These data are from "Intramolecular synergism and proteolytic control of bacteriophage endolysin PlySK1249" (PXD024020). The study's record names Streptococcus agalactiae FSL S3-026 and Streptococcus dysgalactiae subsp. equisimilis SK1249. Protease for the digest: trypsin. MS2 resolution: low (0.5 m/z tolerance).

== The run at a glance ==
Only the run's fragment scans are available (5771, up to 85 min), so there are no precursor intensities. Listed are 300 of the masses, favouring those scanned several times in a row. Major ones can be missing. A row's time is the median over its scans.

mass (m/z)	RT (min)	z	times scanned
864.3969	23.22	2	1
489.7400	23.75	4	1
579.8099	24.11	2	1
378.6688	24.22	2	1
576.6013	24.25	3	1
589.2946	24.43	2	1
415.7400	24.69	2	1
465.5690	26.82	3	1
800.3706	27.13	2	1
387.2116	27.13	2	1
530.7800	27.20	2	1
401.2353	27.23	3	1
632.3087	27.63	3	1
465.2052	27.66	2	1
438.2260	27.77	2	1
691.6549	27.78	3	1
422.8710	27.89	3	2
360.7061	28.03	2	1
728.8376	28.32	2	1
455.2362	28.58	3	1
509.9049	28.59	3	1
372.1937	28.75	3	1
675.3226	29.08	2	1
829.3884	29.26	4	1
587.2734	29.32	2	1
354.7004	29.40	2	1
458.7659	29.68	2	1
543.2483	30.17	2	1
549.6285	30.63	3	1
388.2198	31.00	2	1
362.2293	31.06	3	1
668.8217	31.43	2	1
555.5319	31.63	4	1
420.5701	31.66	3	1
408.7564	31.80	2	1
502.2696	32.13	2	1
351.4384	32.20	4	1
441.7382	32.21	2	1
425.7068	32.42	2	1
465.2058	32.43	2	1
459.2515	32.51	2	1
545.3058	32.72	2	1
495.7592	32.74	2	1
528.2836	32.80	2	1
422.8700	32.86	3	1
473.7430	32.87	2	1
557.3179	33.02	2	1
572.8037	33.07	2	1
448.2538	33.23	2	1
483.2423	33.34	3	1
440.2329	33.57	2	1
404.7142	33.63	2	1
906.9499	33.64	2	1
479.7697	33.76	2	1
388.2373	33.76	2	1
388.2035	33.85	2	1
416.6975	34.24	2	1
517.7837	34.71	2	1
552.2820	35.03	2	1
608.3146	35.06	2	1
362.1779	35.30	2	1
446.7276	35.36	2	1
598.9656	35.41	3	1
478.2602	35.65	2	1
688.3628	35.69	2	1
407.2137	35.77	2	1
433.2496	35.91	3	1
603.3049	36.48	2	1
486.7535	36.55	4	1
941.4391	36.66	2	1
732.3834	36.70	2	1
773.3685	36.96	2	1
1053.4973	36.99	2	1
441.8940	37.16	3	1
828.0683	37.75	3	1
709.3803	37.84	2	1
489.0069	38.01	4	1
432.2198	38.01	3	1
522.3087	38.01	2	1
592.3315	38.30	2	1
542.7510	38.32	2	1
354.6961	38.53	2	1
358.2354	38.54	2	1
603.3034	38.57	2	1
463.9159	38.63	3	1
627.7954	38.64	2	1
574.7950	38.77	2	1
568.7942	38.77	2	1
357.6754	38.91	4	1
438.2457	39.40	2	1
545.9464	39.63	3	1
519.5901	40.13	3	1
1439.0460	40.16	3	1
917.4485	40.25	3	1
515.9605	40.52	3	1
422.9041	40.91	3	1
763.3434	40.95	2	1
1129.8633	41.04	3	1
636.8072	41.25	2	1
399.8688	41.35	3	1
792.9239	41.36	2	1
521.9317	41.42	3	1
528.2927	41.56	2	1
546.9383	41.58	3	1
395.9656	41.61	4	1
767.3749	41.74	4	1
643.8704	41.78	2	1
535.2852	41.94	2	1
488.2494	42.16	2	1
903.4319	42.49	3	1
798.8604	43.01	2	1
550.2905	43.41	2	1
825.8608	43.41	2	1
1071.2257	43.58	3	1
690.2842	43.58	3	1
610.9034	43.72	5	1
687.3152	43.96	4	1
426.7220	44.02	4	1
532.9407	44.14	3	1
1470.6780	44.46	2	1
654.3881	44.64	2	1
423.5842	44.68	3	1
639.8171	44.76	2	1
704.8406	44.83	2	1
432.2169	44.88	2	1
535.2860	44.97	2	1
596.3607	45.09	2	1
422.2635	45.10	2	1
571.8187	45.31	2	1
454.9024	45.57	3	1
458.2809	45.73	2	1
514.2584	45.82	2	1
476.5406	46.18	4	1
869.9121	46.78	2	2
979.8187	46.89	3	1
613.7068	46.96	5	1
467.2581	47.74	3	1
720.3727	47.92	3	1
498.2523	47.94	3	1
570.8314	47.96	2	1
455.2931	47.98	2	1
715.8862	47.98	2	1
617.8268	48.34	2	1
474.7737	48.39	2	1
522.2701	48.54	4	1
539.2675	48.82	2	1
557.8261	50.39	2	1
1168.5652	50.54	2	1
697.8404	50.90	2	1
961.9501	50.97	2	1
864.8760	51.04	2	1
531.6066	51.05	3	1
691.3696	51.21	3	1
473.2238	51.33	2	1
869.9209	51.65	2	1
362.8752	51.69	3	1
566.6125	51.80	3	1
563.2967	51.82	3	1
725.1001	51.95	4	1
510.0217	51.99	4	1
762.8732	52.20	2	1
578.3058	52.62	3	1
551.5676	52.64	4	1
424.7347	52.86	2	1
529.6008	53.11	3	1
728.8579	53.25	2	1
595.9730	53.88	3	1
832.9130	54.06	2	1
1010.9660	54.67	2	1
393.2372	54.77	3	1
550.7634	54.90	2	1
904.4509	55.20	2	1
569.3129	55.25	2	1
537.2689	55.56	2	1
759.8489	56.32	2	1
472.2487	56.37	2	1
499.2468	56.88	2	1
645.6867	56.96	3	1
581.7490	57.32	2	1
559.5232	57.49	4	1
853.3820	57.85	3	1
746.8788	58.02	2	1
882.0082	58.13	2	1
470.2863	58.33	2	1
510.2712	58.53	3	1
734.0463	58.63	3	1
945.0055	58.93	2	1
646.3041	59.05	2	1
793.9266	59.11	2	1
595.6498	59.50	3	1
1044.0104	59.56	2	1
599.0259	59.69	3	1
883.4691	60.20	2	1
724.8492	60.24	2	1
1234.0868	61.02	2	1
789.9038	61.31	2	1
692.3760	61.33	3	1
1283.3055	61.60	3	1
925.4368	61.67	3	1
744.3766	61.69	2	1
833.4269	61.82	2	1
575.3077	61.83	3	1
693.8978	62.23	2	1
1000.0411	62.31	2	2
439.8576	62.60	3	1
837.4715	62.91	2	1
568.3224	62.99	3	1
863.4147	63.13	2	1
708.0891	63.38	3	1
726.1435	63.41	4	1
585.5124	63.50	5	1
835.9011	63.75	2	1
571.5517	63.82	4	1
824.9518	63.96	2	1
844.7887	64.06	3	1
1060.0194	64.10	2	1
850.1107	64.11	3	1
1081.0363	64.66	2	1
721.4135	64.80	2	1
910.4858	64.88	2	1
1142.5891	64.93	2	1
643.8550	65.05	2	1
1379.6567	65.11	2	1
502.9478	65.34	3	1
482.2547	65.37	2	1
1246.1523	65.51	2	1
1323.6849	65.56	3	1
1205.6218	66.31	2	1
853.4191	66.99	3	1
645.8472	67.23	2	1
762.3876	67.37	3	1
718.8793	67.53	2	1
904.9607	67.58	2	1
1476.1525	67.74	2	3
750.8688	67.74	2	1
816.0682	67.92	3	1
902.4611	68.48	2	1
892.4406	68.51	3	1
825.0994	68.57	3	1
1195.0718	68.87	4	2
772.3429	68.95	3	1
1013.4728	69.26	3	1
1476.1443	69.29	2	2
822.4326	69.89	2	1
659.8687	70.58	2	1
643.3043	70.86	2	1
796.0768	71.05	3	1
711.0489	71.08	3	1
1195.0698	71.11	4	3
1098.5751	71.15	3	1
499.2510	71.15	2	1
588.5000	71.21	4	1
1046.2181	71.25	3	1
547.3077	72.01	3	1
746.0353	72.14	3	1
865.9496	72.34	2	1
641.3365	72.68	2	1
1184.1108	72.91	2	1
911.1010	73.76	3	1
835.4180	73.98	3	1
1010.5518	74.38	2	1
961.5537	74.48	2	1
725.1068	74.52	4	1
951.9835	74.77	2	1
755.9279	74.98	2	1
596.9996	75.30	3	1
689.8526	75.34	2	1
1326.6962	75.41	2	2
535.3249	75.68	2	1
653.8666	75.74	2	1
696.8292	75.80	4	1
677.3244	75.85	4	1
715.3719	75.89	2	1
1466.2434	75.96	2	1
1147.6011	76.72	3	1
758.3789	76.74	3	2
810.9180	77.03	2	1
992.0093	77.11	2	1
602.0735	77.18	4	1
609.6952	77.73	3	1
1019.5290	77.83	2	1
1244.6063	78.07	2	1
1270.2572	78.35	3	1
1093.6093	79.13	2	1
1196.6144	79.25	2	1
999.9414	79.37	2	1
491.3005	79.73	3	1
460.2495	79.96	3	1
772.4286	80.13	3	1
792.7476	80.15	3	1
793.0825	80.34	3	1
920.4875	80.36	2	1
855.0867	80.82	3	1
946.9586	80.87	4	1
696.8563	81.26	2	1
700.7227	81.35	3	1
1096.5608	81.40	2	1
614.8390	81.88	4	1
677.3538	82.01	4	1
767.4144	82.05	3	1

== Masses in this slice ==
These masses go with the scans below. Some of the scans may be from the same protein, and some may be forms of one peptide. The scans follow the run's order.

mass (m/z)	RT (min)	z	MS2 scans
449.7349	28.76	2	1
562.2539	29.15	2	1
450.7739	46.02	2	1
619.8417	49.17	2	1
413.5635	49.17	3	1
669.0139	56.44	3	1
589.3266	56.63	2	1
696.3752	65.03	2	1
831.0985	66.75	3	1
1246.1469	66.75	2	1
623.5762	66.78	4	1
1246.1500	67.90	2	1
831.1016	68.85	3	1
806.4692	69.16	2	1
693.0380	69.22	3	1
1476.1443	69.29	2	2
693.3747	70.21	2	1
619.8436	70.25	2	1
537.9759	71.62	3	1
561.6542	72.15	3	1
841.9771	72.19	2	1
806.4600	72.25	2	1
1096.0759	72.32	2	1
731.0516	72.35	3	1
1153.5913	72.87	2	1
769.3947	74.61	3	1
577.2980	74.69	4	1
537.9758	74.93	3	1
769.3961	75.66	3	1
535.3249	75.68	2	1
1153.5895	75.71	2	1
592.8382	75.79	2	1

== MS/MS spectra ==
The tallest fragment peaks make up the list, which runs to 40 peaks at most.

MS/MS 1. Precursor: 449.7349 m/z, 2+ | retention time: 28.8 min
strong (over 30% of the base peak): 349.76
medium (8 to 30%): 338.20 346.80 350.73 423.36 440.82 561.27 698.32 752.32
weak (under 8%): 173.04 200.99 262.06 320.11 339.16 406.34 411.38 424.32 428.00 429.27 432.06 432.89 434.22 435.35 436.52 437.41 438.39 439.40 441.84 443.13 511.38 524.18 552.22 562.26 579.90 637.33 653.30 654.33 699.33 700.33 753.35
Peptide candidates:
1. SLHDAIDK	high
From: Membrane protein (tmpC_2, A0A0H1U3E5)
Peaks accounted for: {"262.06": "y2", "561.27": "y5", "698.32": "y6", "349.76": "y6 2+", "406.34": "y7 2+", "200.99": "b2", "338.20": "b3", "524.18": "b5", "637.33": "b6", "752.32": "b7", "429.27": "y4-NH3", "320.11": "b3-H2O", "173.04": "a2", "440.82": "prec-H2O 2+", "562.26": "y5 13C", "699.33": "y6 13C", "753.35": "b7 13C"}

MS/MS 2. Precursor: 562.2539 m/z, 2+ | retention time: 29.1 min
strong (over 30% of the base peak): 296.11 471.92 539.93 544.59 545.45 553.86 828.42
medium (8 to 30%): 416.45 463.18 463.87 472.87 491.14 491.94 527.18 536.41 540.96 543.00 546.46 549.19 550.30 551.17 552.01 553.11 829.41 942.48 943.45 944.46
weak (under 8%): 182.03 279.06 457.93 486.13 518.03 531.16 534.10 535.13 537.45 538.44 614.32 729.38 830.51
Peptide candidates:
1. AADNNKDVNY	high
From: Membrane protein (tmpC_2, A0A0H1U3E5)
Peaks accounted for: {"182.03": "y1", "296.11": "y2", "491.14": "y8 2+", "527.18": "y9 2+", "486.13": "b5", "614.32": "b6", "729.38": "b7", "828.42": "b8", "942.48": "b9", "471.92": "b9 2+", "279.06": "y2-NH3", "553.11": "prec-H2O 2+", "829.41": "b8 13C"}

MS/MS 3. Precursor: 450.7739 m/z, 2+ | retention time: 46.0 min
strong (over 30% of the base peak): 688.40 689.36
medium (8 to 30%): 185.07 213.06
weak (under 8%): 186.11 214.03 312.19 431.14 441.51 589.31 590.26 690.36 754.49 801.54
Peptide candidates:
1. VIVDDVIK	high
From: Membrane protein (tmpC_2, A0A0H1U3E5)
Peaks accounted for: {"589.31": "y5", "688.40": "y6", "213.06": "b2", "312.19": "b3", "754.49": "b7", "185.07": "a2", "590.26": "y5 13C", "689.36": "y6 13C"}

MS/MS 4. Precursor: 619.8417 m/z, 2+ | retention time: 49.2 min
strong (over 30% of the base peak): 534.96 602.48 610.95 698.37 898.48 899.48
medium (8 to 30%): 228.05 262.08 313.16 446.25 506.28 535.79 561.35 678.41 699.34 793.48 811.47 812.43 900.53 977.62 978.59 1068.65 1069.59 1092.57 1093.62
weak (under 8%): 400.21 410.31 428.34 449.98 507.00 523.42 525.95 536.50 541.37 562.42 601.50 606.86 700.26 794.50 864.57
Relative to scan 1, this peptide measures about 340.21 Da heavier. Recurring here: that scan's y2, y5 and y6. Shifted by that mass: scan 1's b2 to 541.37 (b6 here), b3 to 678.41 (b7 here), b5 to 864.57 (b9 here), b6 to 977.62 (b10 here), b7 to 1092.57 (b11 here).
Peptide candidates:
1. GIGLSLHDAIDK	high
From: Membrane protein (tmpC_2, A0A0H1U3E5)
Peaks accounted for: {"262.08": "y2", "446.25": "y4", "561.35": "y5", "698.37": "y6", "811.47": "y7", "898.48": "y8", "449.98": "y8 2+", "506.28": "y9 2+", "1068.65": "y10", "534.96": "y10 2+", "228.05": "b3", "541.37": "b6", "678.41": "b7", "793.48": "b8", "864.57": "b9", "977.62": "b10", "1092.57": "b11", "525.95": "y10-H2O 2+", "410.31": "b5-H2O", "523.42": "b6-H2O", "313.16": "a4", "400.21": "a5", "610.95": "prec-H2O 2+", "562.42": "y5 13C", "699.34": "y6 13C", "812.43": "y7 13C", "899.48": "y8 13C", "978.59": "b10 13C", "1069.59": "y10 13C", "1093.62": "b11 13C"}

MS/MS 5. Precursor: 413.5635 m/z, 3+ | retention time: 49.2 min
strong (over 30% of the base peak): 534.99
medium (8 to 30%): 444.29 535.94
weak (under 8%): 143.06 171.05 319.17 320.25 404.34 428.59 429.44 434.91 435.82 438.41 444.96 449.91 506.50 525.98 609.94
Peptide candidates:
1. GIGLSLHDAIDK	medium
From: Membrane protein (tmpC_2, A0A0H1U3E5), if the peptide is right
Peaks accounted for: {"449.91": "y8 2+", "534.99": "y10 2+", "171.05": "b2", "143.06": "a2"}

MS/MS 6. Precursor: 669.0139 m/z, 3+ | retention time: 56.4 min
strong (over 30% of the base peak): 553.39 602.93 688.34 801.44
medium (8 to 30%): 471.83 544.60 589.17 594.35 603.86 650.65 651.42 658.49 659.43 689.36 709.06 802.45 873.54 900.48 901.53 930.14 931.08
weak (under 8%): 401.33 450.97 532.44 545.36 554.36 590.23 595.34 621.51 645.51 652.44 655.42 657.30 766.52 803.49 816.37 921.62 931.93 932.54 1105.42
Peptide candidates:
1. AADNNKDVNYVIVDDVIK	high
From: Membrane protein (tmpC_2, A0A0H1U3E5)
Peaks accounted for: {"688.34": "y6", "801.44": "y7", "401.33": "y7 2+", "900.48": "y8", "450.97": "y8 2+", "532.44": "y9 2+", "645.51": "y17 3+", "471.83": "b9 2+", "1105.42": "b10", "553.39": "b10 2+", "602.93": "b11 2+", "659.43": "b12 2+", "709.06": "b13 2+", "766.52": "b14 2+", "873.54": "b16 2+", "930.14": "b17 2+", "589.17": "y5 or y10 2+", "650.65": "b12-H2O 2+ or b12-NH3 2+", "689.36": "y6 13C", "802.45": "y7 13C", "901.53": "y8 13C"}

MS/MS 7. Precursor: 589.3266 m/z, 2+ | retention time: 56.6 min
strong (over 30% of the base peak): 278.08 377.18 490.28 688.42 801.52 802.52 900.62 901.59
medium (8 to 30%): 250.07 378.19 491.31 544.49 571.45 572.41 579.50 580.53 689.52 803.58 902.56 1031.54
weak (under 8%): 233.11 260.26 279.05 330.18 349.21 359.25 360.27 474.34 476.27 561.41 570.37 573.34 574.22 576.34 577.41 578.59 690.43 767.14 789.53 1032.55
Compared with scan 3, this peptide measures about 277.11 Da heavier. Recurring here: that scan's y6. Shifted by that mass: scan 3's b2 to 490.28 (b4 here), b7 to 1031.54 (b9 here).
Peptide candidates:
1. NYVIVDDVIK	high
From: Membrane protein (tmpC_2, A0A0H1U3E5)
Peaks accounted for: {"260.26": "y2", "474.34": "y4", "688.42": "y6", "801.52": "y7", "900.62": "y8", "278.08": "b2", "377.18": "b3", "490.28": "b4", "1031.54": "b9", "572.41": "b5-NH3", "250.07": "a2", "349.21": "a3", "561.41": "a5", "571.45": "b5-H2O or y5-H2O", "580.53": "prec-H2O 2+", "378.19": "b3 13C", "491.31": "b4 13C", "573.34": "b5-NH3 13C", "689.52": "y6 13C", "802.52": "y7 13C", "901.59": "y8 13C", "1032.55": "b9 13C"}

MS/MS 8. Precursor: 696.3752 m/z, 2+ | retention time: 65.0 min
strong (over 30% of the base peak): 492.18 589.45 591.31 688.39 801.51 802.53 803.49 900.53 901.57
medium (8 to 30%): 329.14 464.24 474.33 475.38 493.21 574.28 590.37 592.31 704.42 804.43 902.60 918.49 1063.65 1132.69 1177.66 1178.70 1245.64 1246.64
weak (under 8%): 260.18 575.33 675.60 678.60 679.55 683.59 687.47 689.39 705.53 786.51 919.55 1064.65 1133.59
Compared with scan 7, the neutral mass is about 214.10 Da heavier. The peaks in common include scan 7's y2, y4, y6, y7 and y8. Shifted by that mass: that scan's b2 to 492.18 (b4 here), b3 to 591.31 (b5 here), b4 to 704.42 (b6 here), b9 to 1245.64 (b11 here).
Peptide candidates:
1. DVNYVIVDDVIK	high
From: Membrane protein (tmpC_2, A0A0H1U3E5)
Peaks accounted for: {"260.18": "y2", "474.33": "y4", "589.45": "y5", "688.39": "y6", "801.51": "y7", "900.53": "y8", "1063.65": "y9", "1177.66": "y10", "329.14": "b3", "492.18": "b4", "591.31": "b5", "704.42": "b6", "918.49": "b8", "1132.69": "b10", "1245.64": "b11", "574.28": "b5-NH3", "786.51": "b7-NH3", "464.24": "a4", "475.38": "y4 13C", "493.21": "b4 13C", "575.33": "b5-NH3 13C", "590.37": "y5 13C", "592.31": "b5 13C", "689.39": "y6 13C", "802.53": "y7 13C", "901.57": "y8 13C", "919.55": "b8 13C", "1064.65": "y9 13C", "1133.59": "b10 13C", "1178.70": "y10 13C", "1246.64": "b11 13C"}

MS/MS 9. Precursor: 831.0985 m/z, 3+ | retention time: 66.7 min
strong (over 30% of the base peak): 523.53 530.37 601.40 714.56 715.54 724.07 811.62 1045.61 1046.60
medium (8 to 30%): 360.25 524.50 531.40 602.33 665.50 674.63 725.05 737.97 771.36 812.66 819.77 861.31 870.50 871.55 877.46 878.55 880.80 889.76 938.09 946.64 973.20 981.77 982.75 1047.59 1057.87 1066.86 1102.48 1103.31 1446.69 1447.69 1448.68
Peptide candidates:
1. GKDNVASVVFADNEPAYLAGIAAAK	fairly high
From: Membrane protein (tmpC_2, A0A0H1U3E5)
Peaks accounted for: {"360.25": "y4", "530.37": "y6", "601.40": "y7", "714.56": "y8", "877.46": "y9", "1045.61": "y11", "523.53": "y11 2+", "737.97": "y15 2+", "811.62": "y16 2+", "861.31": "y17 2+", "771.36": "b8", "870.50": "b9", "1446.69": "b14", "724.07": "b14 2+", "889.76": "b17 2+", "981.77": "b19 2+", "1066.86": "b21 2+", "1102.48": "b22 2+", "531.40": "y6 13C", "871.55": "b9 13C", "878.55": "y9 13C", "1046.60": "y11 13C", "1447.69": "b14 13C"}

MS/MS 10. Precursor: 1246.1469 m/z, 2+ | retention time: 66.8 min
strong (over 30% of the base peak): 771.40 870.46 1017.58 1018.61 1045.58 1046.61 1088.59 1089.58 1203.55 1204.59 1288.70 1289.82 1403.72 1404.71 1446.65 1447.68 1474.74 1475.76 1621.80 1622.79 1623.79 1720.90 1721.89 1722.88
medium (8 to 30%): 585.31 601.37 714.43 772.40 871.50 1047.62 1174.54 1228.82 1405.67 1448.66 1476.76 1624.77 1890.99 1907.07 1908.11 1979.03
The same neutral mass as scan 9, in a different charge state and at about the same time. The peaks in common include scan 9's b8, b9, b14, y7, y8 and y11.
Peptide candidates:
1. GKDNVASVVFADNEPAYLAGIAAAK	fairly high
From: Membrane protein (tmpC_2, A0A0H1U3E5)
Peaks accounted for: {"601.37": "y7", "714.43": "y8", "1045.58": "y11", "1174.54": "y12", "1288.70": "y13", "1403.72": "y14", "1474.74": "y15", "1621.80": "y16", "1720.90": "y17", "1907.07": "y19", "585.31": "b6", "771.40": "b8", "870.46": "b9", "1017.58": "b10", "1088.59": "b11", "1203.55": "b12", "1446.65": "b14", "1890.99": "b18", "772.40": "b8 13C", "871.50": "b9 13C", "1018.61": "b10 13C", "1046.61": "y11 13C", "1089.58": "b11 13C", "1204.59": "b12 13C", "1289.82": "y13 13C", "1404.71": "y14 13C", "1447.68": "b14 13C", "1475.76": "y15 13C", "1622.79": "y16 13C", "1721.89": "y17 13C", "1908.11": "y19 13C"}

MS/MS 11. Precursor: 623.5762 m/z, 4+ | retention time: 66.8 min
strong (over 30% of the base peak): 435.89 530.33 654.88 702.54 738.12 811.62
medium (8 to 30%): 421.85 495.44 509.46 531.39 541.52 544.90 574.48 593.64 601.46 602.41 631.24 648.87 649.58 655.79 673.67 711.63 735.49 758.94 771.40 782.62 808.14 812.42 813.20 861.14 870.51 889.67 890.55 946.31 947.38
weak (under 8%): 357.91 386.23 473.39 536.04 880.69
Same neutral mass as scan 9, in a different charge state and at about the same time. Recurring here: scan 9's b8, b9, b17 2+, y6, y7, y15 2+, y16 2+ and y17 2+.
Peptide candidates:
1. GKDNVASVVFADNEPAYLAGIAAAK	fairly high
From: Membrane protein (tmpC_2, A0A0H1U3E5)
Peaks accounted for: {"473.39": "y5", "530.33": "y6", "601.46": "y7", "357.91": "y8 2+", "702.54": "y14 2+", "738.12": "y15 2+", "811.62": "y16 2+", "861.14": "y17 2+", "771.40": "b8", "386.23": "b8 2+", "870.51": "b9", "435.89": "b9 2+", "509.46": "b10 2+", "544.90": "b11 2+", "808.14": "b16 2+", "889.67": "b17 2+", "946.31": "b18 2+", "880.69": "b17-H2O 2+", "531.39": "y6 13C"}

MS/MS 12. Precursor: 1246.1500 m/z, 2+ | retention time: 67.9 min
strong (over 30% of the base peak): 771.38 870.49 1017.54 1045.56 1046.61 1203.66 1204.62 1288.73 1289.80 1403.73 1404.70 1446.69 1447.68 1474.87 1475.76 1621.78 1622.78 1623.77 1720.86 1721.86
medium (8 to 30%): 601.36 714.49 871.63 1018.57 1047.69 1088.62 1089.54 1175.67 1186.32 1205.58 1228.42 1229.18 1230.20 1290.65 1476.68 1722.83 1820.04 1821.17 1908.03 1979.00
Same precursor as scan 10. Shared peaks include that scan's y7, y8, y11, y13, y14, y15, y16 and y17.
Peptide candidates:
1. GKDNVASVVFADNEPAYLAGIAAAK	fairly high
From: Membrane protein (tmpC_2, A0A0H1U3E5)
Peaks accounted for: {"601.36": "y7", "714.49": "y8", "1045.56": "y11", "1288.73": "y13", "1403.73": "y14", "1474.87": "y15", "1621.78": "y16", "1720.86": "y17", "1820.04": "y18", "771.38": "b8", "870.49": "b9", "1017.54": "b10", "1088.62": "b11", "1203.66": "b12", "1446.69": "b14", "1175.67": "a12", "871.63": "b9 13C", "1018.57": "b10 13C", "1046.61": "y11 13C", "1089.54": "b11 13C", "1204.62": "b12 13C", "1289.80": "y13 13C", "1404.70": "y14 13C", "1447.68": "b14 13C", "1475.76": "y15 13C", "1622.78": "y16 13C", "1721.86": "y17 13C", "1821.17": "y18 13C"}

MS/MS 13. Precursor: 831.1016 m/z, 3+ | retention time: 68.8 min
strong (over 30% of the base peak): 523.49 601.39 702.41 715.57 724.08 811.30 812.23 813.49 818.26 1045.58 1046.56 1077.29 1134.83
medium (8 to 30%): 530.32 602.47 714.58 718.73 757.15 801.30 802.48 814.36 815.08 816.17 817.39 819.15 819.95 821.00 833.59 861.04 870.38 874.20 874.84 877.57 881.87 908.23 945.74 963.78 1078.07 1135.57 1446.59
Same neutral mass as scan 12, at another charge. Recurring here: that scan's b9, b14, y7, y8 and y11.
Peptide candidates:
1. GKDNVASVVFADNEPAYLAGIAAAK	fairly high
From: Membrane protein (tmpC_2, A0A0H1U3E5)
Peaks accounted for: {"530.32": "y6", "601.39": "y7", "714.58": "y8", "877.57": "y9", "1045.58": "y11", "523.49": "y11 2+", "702.41": "y14 2+", "811.30": "y16 2+", "861.04": "y17 2+", "812.23": "y24 3+", "870.38": "b9", "1446.59": "b14", "724.08": "b14 2+", "802.48": "y16-H2O 2+", "1046.56": "y11 13C"}

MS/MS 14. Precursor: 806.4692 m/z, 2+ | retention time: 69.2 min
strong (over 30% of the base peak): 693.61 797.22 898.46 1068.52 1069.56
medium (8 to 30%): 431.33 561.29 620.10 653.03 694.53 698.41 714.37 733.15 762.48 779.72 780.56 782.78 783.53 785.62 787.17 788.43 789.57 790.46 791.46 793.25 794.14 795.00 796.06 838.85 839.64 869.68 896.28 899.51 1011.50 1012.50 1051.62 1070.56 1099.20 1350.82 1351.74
Against scan 4, this peptide measures about 373.26 Da heavier. Recurring here: scan 4's y5, y6, y8 and y10. Moved by the same mass: scan 4's b7 to 1051.62 (b10 here), b10 to 1350.82 (b13 here).
Peptide candidates:
1. LIFGIGLSLHDAIDK	fairly high
From: Membrane protein (tmpC_2, A0A0H1U3E5)
Peaks accounted for: {"561.29": "y5", "698.41": "y6", "898.46": "y8", "1011.50": "y9", "1068.52": "y10", "620.10": "y12 2+", "693.61": "y13 2+", "431.33": "b4", "714.37": "b7", "1051.62": "b10", "1350.82": "b13", "783.53": "b8-H2O", "797.22": "prec-H2O 2+", "899.51": "y8 13C", "1012.50": "y9 13C", "1069.56": "y10 13C", "1351.74": "b13 13C"}

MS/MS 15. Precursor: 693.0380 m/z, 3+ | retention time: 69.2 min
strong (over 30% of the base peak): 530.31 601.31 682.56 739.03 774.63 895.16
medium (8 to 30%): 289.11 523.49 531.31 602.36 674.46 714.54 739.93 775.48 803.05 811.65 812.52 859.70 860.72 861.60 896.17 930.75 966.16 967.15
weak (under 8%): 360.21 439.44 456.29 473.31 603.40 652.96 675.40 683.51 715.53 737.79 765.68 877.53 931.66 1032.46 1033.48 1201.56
Against scan 9, the neutral mass is about 414.18 Da lighter. Recurring here: that scan's y4, y6, y7, y8, y9, y11 2+, y15 2+ and y16 2+. Shifted by that mass, divided by the ion's charge: scan 9's b14 to 1032.46 (b10 here), b17 2+ to 682.56 (b13 2+ here), b19 2+ to 774.63 (b15 2+ here), b21 2+ to 859.70 (b17 2+ here), b22 2+ to 895.16 (b18 2+ here).
Peptide candidates:
1. VASVVFADNEPAYLAGIAAAK	high
From: Membrane protein (tmpC_2, A0A0H1U3E5)
Peaks accounted for: {"289.11": "y3", "360.21": "y4", "473.31": "y5", "530.31": "y6", "601.31": "y7", "714.54": "y8", "877.53": "y9", "439.44": "y9 2+", "523.49": "y11 2+", "737.79": "y15 2+", "811.65": "y16 2+", "674.46": "b7", "1032.46": "b10", "682.56": "b13 2+", "739.03": "b14 2+", "774.63": "b15 2+", "803.05": "b16 2+", "859.70": "b17 2+", "895.16": "b18 2+", "930.75": "b19 2+", "966.16": "b20 2+", "531.31": "y6 13C", "602.36": "y7 13C", "675.40": "b7 13C", "715.53": "y8 13C"}

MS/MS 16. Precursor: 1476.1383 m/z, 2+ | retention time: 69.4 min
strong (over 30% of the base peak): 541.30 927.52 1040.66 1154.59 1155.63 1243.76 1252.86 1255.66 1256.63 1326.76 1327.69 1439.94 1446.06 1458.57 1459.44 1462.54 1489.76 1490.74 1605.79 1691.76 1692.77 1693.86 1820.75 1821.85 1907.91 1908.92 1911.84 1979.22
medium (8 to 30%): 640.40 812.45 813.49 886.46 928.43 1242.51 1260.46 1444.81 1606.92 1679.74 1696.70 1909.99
Peptide candidates:
1. GAGFDYFQSASESDYATNLDTAVSSGYK	fairly high
From: Membrane protein (tmpC_2, A0A0H1U3E5)
Peaks accounted for: {"541.30": "y5", "640.40": "y6", "812.45": "y8", "927.52": "y9", "1040.66": "y10", "1154.59": "y11", "1255.66": "y12", "1326.76": "y13", "1489.76": "y14", "1691.76": "y16", "1820.75": "y17", "1907.91": "y18", "1252.86": "y23 2+", "886.46": "b8", "1260.46": "b12", "1462.54": "b14", "1696.70": "b16", "1911.84": "b18", "1242.51": "b12-H2O", "1679.74": "b16-NH3", "928.43": "y9 13C", "1155.63": "y11 13C", "1327.69": "y13 13C", "1490.74": "y14 13C", "1692.77": "y16 13C", "1821.85": "y17 13C", "1908.92": "y18 13C"}

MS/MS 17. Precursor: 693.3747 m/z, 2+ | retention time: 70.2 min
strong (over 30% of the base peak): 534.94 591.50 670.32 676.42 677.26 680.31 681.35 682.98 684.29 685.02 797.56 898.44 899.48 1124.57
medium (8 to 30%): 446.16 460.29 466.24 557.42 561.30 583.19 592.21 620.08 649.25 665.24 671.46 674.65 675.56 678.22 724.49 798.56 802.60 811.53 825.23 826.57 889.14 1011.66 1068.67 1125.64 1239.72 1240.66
Compared with scan 4, the neutral mass is about 147.07 Da heavier. Recurring here: that scan's y4, y5, y7, y8, y10 and y10 2+. Moved by the same mass: that scan's b7 to 825.23 (b8 here), b10 to 1124.57 (b11 here), b11 to 1239.72 (b12 here).
Peptide candidates:
1. FGIGLSLHDAIDK	high
From: Membrane protein (tmpC_2, A0A0H1U3E5)
Peaks accounted for: {"446.16": "y4", "561.30": "y5", "811.53": "y7", "898.44": "y8", "1068.67": "y10", "534.94": "y10 2+", "591.50": "y11 2+", "620.08": "y12 2+", "825.23": "b8", "1124.57": "b11", "1239.72": "b12", "557.42": "b6-H2O", "670.32": "b7-H2O", "460.29": "a5", "1011.66": "y9 or b10", "684.29": "prec-H2O 2+", "899.48": "y8 13C", "1125.64": "b11 13C"}

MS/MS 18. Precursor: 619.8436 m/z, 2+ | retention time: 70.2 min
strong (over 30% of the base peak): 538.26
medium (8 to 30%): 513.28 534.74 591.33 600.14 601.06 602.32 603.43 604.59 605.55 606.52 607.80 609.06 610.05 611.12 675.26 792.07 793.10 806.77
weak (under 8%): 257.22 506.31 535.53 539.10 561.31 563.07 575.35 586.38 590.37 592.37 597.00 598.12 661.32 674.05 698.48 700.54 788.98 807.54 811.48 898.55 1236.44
The same precursor as scan 4, but 21 min later. Recurring here: that scan's y5, y6, y7, y8, y9 2+ and y10 2+.
Peptide candidates:
1. GIGLSLHDAIDK	high
From: Membrane protein (tmpC_2, A0A0H1U3E5)
Peaks accounted for: {"561.31": "y5", "698.48": "y6", "811.48": "y7", "898.55": "y8", "506.31": "y9 2+", "534.74": "y10 2+", "591.33": "y11 2+", "661.32": "b7-NH3", "538.26": "b11-H2O 2+", "513.28": "a6", "611.12": "prec-H2O 2+"}

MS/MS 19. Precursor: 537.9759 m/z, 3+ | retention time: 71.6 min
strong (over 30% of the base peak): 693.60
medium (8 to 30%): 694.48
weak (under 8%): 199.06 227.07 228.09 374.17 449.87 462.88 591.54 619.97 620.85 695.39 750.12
Peptide candidates:
1. LIFGIGLSLHDAIDK	fairly high
From: Membrane protein (tmpC_2, A0A0H1U3E5)
Peaks accounted for: {"693.60": "y13 2+", "227.07": "b2", "199.06": "a2"}

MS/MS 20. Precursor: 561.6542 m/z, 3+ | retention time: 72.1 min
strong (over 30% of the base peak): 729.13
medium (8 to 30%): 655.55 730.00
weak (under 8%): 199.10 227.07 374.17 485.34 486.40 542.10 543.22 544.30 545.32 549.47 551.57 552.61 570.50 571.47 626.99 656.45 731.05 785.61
Peptide candidates:
1. LIFGIGLSLHDAIDKA	fairly high
From: Membrane protein (tmpC_2, A0A0H1U3E5)
Peaks accounted for: {"570.50": "y11 2+", "655.55": "y13 2+", "729.13": "y14 2+", "486.40": "y14 3+", "227.07": "b2", "544.30": "b5", "199.10": "a2"}

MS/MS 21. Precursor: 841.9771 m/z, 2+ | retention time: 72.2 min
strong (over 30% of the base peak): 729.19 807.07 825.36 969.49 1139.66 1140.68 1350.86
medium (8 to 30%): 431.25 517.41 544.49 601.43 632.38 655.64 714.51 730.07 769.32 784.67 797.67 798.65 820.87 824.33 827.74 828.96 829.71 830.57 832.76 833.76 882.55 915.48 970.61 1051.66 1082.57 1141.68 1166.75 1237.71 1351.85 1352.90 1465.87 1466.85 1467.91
Same neutral mass as scan 20, in a different charge state and at about the same time. Shared peaks include scan 20's b5, y13 2+ and y14 2+.
Peptide candidates:
1. LIFGIGLSLHDAIDKA	high
From: Membrane protein (tmpC_2, A0A0H1U3E5)
Peaks accounted for: {"517.41": "y5", "632.38": "y6", "769.32": "y7", "882.55": "y8", "969.49": "y9", "1082.57": "y10", "1139.66": "y11", "655.64": "y13 2+", "729.19": "y14 2+", "431.25": "b4", "544.49": "b5", "601.43": "b6", "714.51": "b7", "1051.66": "b10", "1166.75": "b11", "1237.71": "b12", "1350.86": "b13", "1465.87": "b14", "797.67": "b15 2+", "970.61": "y9 13C", "1140.68": "y11 13C", "1351.85": "b13 13C", "1466.85": "b14 13C"}

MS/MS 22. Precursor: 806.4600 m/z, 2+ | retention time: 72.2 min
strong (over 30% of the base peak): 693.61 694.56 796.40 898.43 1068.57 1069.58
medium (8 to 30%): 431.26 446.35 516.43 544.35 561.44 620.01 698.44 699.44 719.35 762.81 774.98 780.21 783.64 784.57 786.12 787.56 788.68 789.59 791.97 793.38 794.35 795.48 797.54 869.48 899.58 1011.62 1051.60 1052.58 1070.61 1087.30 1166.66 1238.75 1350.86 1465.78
The same precursor as scan 14, but 3 min later. Recurring here: scan 14's b13, y5, y6, y8, y9, y10, y12 2+ and y13 2+.
Peptide candidates:
1. LIFGIGLSLHDAIDK	high
From: Membrane protein (tmpC_2, A0A0H1U3E5)
Peaks accounted for: {"446.35": "y4", "561.44": "y5", "698.44": "y6", "898.43": "y8", "1011.62": "y9", "1068.57": "y10", "1238.75": "y12", "620.01": "y12 2+", "693.61": "y13 2+", "431.26": "b4", "544.35": "b5", "1051.60": "b10", "1166.66": "b11", "1350.86": "b13", "1465.78": "b14", "783.64": "b8-H2O", "516.43": "a5", "699.44": "y6 13C", "784.57": "b8-H2O 13C", "899.58": "y8 13C", "1052.58": "b10 13C", "1069.58": "y10 13C"}

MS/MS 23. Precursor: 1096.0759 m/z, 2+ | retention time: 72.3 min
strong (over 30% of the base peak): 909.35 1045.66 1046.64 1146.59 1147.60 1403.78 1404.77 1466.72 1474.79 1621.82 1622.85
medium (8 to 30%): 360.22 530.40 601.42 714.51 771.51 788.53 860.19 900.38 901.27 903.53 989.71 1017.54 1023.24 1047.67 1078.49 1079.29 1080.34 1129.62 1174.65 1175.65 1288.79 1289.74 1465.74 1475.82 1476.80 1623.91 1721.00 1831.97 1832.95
Compared with scan 15, this peptide measures about 114.05 Da heavier. Recurring here: that scan's y4, y6, y7 and y8. Moved by the same mass: that scan's b7 to 788.53 (b8 here), b10 to 1146.59 (b11 here).
Peptide candidates:
1. NVASVVFADNEPAYLAGIAAAK	high
From: Membrane protein (tmpC_2, A0A0H1U3E5)
Peaks accounted for: {"360.22": "y4", "530.40": "y6", "601.42": "y7", "714.51": "y8", "1045.66": "y11", "1174.65": "y12", "1288.79": "y13", "1403.78": "y14", "1474.79": "y15", "1621.82": "y16", "1721.00": "y17", "989.71": "y20 2+", "788.53": "b8", "903.53": "b9", "1017.54": "b10", "1146.59": "b11", "1831.97": "b18", "771.51": "b8-NH3", "1129.62": "b11-NH3", "1046.64": "y11 13C", "1147.60": "b11 13C", "1175.65": "y12 13C", "1289.74": "y13 13C", "1404.77": "y14 13C", "1475.82": "y15 13C", "1622.85": "y16 13C", "1832.95": "b18 13C"}

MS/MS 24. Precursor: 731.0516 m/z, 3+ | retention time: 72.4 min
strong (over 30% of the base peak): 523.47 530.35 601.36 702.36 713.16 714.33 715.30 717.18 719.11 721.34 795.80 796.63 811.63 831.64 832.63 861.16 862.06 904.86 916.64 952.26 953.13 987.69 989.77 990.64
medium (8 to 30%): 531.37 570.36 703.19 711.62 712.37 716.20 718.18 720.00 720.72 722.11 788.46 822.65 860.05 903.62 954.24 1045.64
The same neutral mass as scan 23, in a different charge state and at about the same time. Recurring here: that scan's b8, b9, y6, y7, y8, y11 and y20 2+.
Peptide candidates:
1. NVASVVFADNEPAYLAGIAAAK	high
From: Membrane protein (tmpC_2, A0A0H1U3E5)
Peaks accounted for: {"530.35": "y6", "601.36": "y7", "714.33": "y8", "1045.64": "y11", "523.47": "y11 2+", "702.36": "y14 2+", "811.63": "y16 2+", "861.16": "y17 2+", "989.77": "y20 2+", "570.36": "b6", "717.18": "b7", "788.46": "b8", "903.62": "b9", "795.80": "b15 2+", "831.64": "b16 2+", "860.05": "b17 2+", "916.64": "b18 2+", "952.26": "b19 2+", "987.69": "b20 2+", "822.65": "b16-H2O 2+", "531.37": "y6 13C", "718.18": "b7 13C"}

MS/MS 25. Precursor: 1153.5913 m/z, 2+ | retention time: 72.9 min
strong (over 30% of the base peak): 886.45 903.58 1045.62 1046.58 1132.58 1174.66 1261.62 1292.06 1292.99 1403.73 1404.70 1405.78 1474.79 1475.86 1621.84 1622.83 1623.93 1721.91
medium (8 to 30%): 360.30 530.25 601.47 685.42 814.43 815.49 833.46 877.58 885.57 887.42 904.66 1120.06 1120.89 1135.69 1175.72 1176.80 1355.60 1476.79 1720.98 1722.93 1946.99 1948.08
Against scan 23, this peptide measures about 115.03 Da heavier. Recurring here: scan 23's y6, y7, y11, y12, y14, y15, y16 and y17. Moved by the same mass: that scan's b8 to 903.58 (b9 here), b10 to 1132.58 (b11 here), b11 to 1261.62 (b12 here), b18 to 1946.99 (b19 here).
Peptide candidates:
1. DNVASVVFADNEPAYLAGIAAAK	fairly high
From: Membrane protein (tmpC_2, A0A0H1U3E5)
Peaks accounted for: {"360.30": "y4", "530.25": "y6", "601.47": "y7", "877.58": "y9", "1045.62": "y11", "1174.66": "y12", "1403.73": "y14", "1474.79": "y15", "1621.84": "y16", "1720.98": "y17", "685.42": "b7", "903.58": "b9", "1132.58": "b11", "1261.62": "b12", "1946.99": "b19", "814.43": "b8-H2O", "815.49": "b8-NH3", "885.57": "b9-H2O", "886.45": "b9-NH3", "887.42": "b9-NH3 13C", "904.66": "b9 13C", "1046.58": "y11 13C", "1175.72": "y12 13C", "1404.70": "y14 13C", "1475.86": "y15 13C", "1622.83": "y16 13C", "1721.91": "y17 13C", "1948.08": "b19 13C"}

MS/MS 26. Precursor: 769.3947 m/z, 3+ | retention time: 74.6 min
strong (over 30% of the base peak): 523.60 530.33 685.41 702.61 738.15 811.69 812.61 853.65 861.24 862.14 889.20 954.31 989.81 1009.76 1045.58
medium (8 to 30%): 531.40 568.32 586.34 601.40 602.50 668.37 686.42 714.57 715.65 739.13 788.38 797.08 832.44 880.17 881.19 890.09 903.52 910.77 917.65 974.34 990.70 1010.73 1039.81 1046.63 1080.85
Same neutral mass as scan 25, in a different charge state, but 2 min later. Recurring here: scan 25's b7, b9, y6 and y7.
Peptide candidates:
1. DNVASVVFADNEPAYLAGIAAAK	high
From: Membrane protein (tmpC_2, A0A0H1U3E5)
Peaks accounted for: {"530.33": "y6", "601.40": "y7", "714.57": "y8", "523.60": "y11 2+", "702.61": "y14 2+", "738.15": "y15 2+", "811.69": "y16 2+", "861.24": "y17 2+", "910.77": "y18 2+", "954.31": "y19 2+", "989.81": "y20 2+", "586.34": "b6", "685.41": "b7", "832.44": "b8", "903.52": "b9", "797.08": "b15 2+", "853.65": "b16 2+", "889.20": "b17 2+", "917.65": "b18 2+", "974.34": "b19 2+", "1009.76": "b20 2+", "1080.85": "b22 2+", "568.32": "b6-H2O", "668.37": "b7-NH3", "880.17": "b17-H2O 2+", "531.40": "y6 13C", "602.50": "y7 13C", "686.42": "b7 13C"}

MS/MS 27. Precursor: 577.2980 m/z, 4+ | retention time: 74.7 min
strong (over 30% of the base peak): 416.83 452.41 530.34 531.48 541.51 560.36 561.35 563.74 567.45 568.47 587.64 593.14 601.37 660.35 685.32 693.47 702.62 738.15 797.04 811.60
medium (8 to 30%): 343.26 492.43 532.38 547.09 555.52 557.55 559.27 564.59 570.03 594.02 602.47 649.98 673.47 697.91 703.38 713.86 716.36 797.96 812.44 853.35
The same neutral mass as scan 26, in a different charge state and at about the same time. The peaks in common include that scan's b7, b15 2+, b16 2+, y6, y7, y14 2+, y15 2+ and y16 2+.
Peptide candidates:
1. DNVASVVFADNEPAYLAGIAAAK	fairly high
From: Membrane protein (tmpC_2, A0A0H1U3E5)
Peaks accounted for: {"530.34": "y6", "601.37": "y7", "587.64": "y12 2+", "702.62": "y14 2+", "738.15": "y15 2+", "811.60": "y16 2+", "685.32": "b7", "797.04": "b15 2+", "853.35": "b16 2+", "343.26": "y4-NH3 or b7 2+", "602.47": "y7 13C"}

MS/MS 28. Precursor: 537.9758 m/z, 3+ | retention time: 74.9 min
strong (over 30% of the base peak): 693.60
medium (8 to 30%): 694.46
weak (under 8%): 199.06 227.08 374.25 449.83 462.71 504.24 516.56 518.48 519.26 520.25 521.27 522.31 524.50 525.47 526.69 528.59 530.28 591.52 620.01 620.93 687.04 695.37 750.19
Peptide candidates:
1. LIFGIGLSLHDAIDK	fairly high
From: Membrane protein (tmpC_2, A0A0H1U3E5)
Peaks accounted for: {"693.60": "y13 2+", "227.08": "b2", "199.06": "a2"}

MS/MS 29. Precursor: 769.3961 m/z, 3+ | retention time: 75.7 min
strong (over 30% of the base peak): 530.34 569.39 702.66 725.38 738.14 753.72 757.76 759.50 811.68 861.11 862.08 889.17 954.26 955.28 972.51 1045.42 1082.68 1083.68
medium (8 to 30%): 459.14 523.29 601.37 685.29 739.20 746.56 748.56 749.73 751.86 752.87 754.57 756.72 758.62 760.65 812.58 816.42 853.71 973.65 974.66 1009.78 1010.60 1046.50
The same neutral mass as scan 25, at another charge, but 3 min later. The peaks in common include scan 25's b7, y6 and y7.
Peptide candidates:
1. DNVASVVFADNEPAYLAGIAAAK	fairly high
From: Membrane protein (tmpC_2, A0A0H1U3E5)
Peaks accounted for: {"530.34": "y6", "601.37": "y7", "523.29": "y11 2+", "702.66": "y14 2+", "738.14": "y15 2+", "811.68": "y16 2+", "861.11": "y17 2+", "954.26": "y19 2+", "685.29": "b7", "853.71": "b16 2+", "889.17": "b17 2+", "1009.78": "b20 2+", "459.14": "a5", "1045.42": "y11 or b21 2+"}

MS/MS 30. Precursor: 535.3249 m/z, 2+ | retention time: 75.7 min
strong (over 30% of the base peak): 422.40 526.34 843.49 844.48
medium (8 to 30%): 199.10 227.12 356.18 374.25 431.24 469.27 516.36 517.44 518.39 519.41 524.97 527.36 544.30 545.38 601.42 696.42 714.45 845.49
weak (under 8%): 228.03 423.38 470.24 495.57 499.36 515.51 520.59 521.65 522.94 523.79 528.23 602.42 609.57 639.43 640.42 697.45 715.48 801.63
Relative to scan 22, the neutral mass is about 542.27 Da lighter. Recurring here: scan 22's b4 and b5. Moved by the same mass, divided by the ion's charge: scan 22's y9 to 469.27 (y4 here), y12 to 696.42 (y7 here), y13 2+ to 422.40 (y8 2+ here).
Peptide candidates:
1. LIFGIGLSLH	high
From: Membrane protein (tmpC_2, A0A0H1U3E5)
Peaks accounted for: {"469.27": "y4", "639.43": "y6", "696.42": "y7", "843.49": "y8", "422.40": "y8 2+", "227.12": "b2", "374.25": "b3", "431.24": "b4", "544.30": "b5", "601.42": "b6", "714.45": "b7", "801.63": "b8", "199.10": "a2", "516.36": "a5", "356.18": "y3 or b3-H2O", "470.24": "y4 13C", "545.38": "b5 13C", "602.42": "b6 13C", "640.42": "y6 13C", "715.48": "b7 13C", "844.48": "y8 13C"}

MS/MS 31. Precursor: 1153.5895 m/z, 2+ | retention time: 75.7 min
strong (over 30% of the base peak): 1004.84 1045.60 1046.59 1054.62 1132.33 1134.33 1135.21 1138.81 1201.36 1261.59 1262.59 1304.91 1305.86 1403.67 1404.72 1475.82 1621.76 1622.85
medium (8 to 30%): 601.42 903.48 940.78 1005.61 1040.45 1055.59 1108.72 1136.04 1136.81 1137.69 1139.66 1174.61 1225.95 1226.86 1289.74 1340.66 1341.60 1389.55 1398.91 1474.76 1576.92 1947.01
The same precursor as scan 25, but 3 min later. Shared peaks include scan 25's b12, b19, y7, y11, y12, y14, y15 and y16.
Peptide candidates:
1. DNVASVVFADNEPAYLAGIAAAK	fairly high
From: Membrane protein (tmpC_2, A0A0H1U3E5)
Peaks accounted for: {"601.42": "y7", "1045.60": "y11", "1174.61": "y12", "1403.67": "y14", "1474.76": "y15", "1621.76": "y16", "903.48": "b9", "1261.59": "b12", "1947.01": "b19", "1340.66": "b13-H2O", "1046.59": "y11 13C", "1262.59": "b12 13C", "1404.72": "y14 13C", "1475.82": "y15 13C", "1622.85": "y16 13C"}

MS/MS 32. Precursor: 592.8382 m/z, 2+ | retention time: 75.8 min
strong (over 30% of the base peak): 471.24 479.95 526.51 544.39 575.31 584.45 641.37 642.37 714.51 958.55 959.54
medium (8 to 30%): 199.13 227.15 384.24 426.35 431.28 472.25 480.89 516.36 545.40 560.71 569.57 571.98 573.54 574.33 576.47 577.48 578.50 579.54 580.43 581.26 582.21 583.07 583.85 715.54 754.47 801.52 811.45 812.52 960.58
Relative to scan 30, this peptide measures about 115.03 Da heavier. Recurring here: scan 30's b2, b4, b5, b7 and b8. Moved by the same mass, divided by the ion's charge: that scan's y6 to 754.47 (y7 here), y7 to 811.45 (y8 here), y8 to 958.55 (y9 here), y8 2+ to 479.95 (y9 2+ here).
Peptide candidates:
1. LIFGIGLSLHD	high
From: Membrane protein (tmpC_2, A0A0H1U3E5)
Peaks accounted for: {"384.24": "y3", "471.24": "y4", "641.37": "y6", "754.47": "y7", "811.45": "y8", "958.55": "y9", "479.95": "y9 2+", "227.15": "b2", "431.28": "b4", "544.39": "b5", "714.51": "b7", "801.52": "b8", "526.51": "b10 2+", "199.13": "a2", "516.36": "a5", "472.25": "y4 13C", "545.40": "b5 13C", "642.37": "y6 13C", "715.54": "b7 13C", "812.52": "y8 13C", "959.54": "y9 13C"}

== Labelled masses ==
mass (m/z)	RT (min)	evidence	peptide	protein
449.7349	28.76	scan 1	SLHDAIDK	Membrane protein (A0A0H1U3E5)
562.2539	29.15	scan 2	AADNNKDVNY	Membrane protein (A0A0H1U3E5)
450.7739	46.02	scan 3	VIVDDVIK	Membrane protein (A0A0H1U3E5)
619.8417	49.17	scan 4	GIGLSLHDAIDK	Membrane protein (A0A0H1U3E5)
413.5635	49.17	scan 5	GIGLSLHDAIDK (uncertain)	Membrane protein (A0A0H1U3E5), if the peptide is right
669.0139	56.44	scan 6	AADNNKDVNYVIVDDVIK	Membrane protein (A0A0H1U3E5)
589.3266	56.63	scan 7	NYVIVDDVIK	Membrane protein (A0A0H1U3E5)
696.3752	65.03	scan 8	DVNYVIVDDVIK	Membrane protein (A0A0H1U3E5)
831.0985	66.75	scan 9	GKDNVASVVFADNEPAYLAGIAAAK	Membrane protein (A0A0H1U3E5)
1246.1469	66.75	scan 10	GKDNVASVVFADNEPAYLAGIAAAK	Membrane protein (A0A0H1U3E5)
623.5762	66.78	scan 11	GKDNVASVVFADNEPAYLAGIAAAK	Membrane protein (A0A0H1U3E5)
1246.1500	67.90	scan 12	GKDNVASVVFADNEPAYLAGIAAAK	Membrane protein (A0A0H1U3E5)
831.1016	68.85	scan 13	GKDNVASVVFADNEPAYLAGIAAAK	Membrane protein (A0A0H1U3E5)
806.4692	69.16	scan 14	LIFGIGLSLHDAIDK	Membrane protein (A0A0H1U3E5)
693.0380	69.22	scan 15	VASVVFADNEPAYLAGIAAAK	Membrane protein (A0A0H1U3E5)
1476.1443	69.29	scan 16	GAGFDYFQSASESDYATNLDTAVSSGYK	Membrane protein (A0A0H1U3E5)
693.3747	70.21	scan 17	FGIGLSLHDAIDK	Membrane protein (A0A0H1U3E5)
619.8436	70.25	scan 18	GIGLSLHDAIDK	Membrane protein (A0A0H1U3E5)
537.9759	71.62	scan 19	LIFGIGLSLHDAIDK	Membrane protein (A0A0H1U3E5)
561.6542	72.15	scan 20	LIFGIGLSLHDAIDKA	Membrane protein (A0A0H1U3E5)
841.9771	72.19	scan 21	LIFGIGLSLHDAIDKA	Membrane protein (A0A0H1U3E5)
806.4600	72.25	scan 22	LIFGIGLSLHDAIDK	Membrane protein (A0A0H1U3E5)
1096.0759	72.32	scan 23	NVASVVFADNEPAYLAGIAAAK	Membrane protein (A0A0H1U3E5)
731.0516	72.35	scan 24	NVASVVFADNEPAYLAGIAAAK	Membrane protein (A0A0H1U3E5)
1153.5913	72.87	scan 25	DNVASVVFADNEPAYLAGIAAAK	Membrane protein (A0A0H1U3E5)
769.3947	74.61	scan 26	DNVASVVFADNEPAYLAGIAAAK	Membrane protein (A0A0H1U3E5)
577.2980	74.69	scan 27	DNVASVVFADNEPAYLAGIAAAK	Membrane protein (A0A0H1U3E5)
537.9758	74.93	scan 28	LIFGIGLSLHDAIDK	Membrane protein (A0A0H1U3E5)
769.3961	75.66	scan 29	DNVASVVFADNEPAYLAGIAAAK	Membrane protein (A0A0H1U3E5)
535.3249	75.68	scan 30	LIFGIGLSLH	Membrane protein (A0A0H1U3E5)
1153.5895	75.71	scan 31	DNVASVVFADNEPAYLAGIAAAK	Membrane protein (A0A0H1U3E5)
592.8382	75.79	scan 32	LIFGIGLSLHD	Membrane protein (A0A0H1U3E5)

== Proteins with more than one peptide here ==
- Scans 1, 2, 3, 4, 6, 7, 8, 9, 10, 11, 12, 13, 14, 15, 16, 17, 18, 19, 20, 21, 22, 23, 24, 25, 26, 27, 28, 29, 30, 31 and 32: 17 peptides of Membrane protein (tmpC_2, A0A0H1U3E5). These scans cover residues 72-157 of its 349 residues. Scan 5 may belong here too.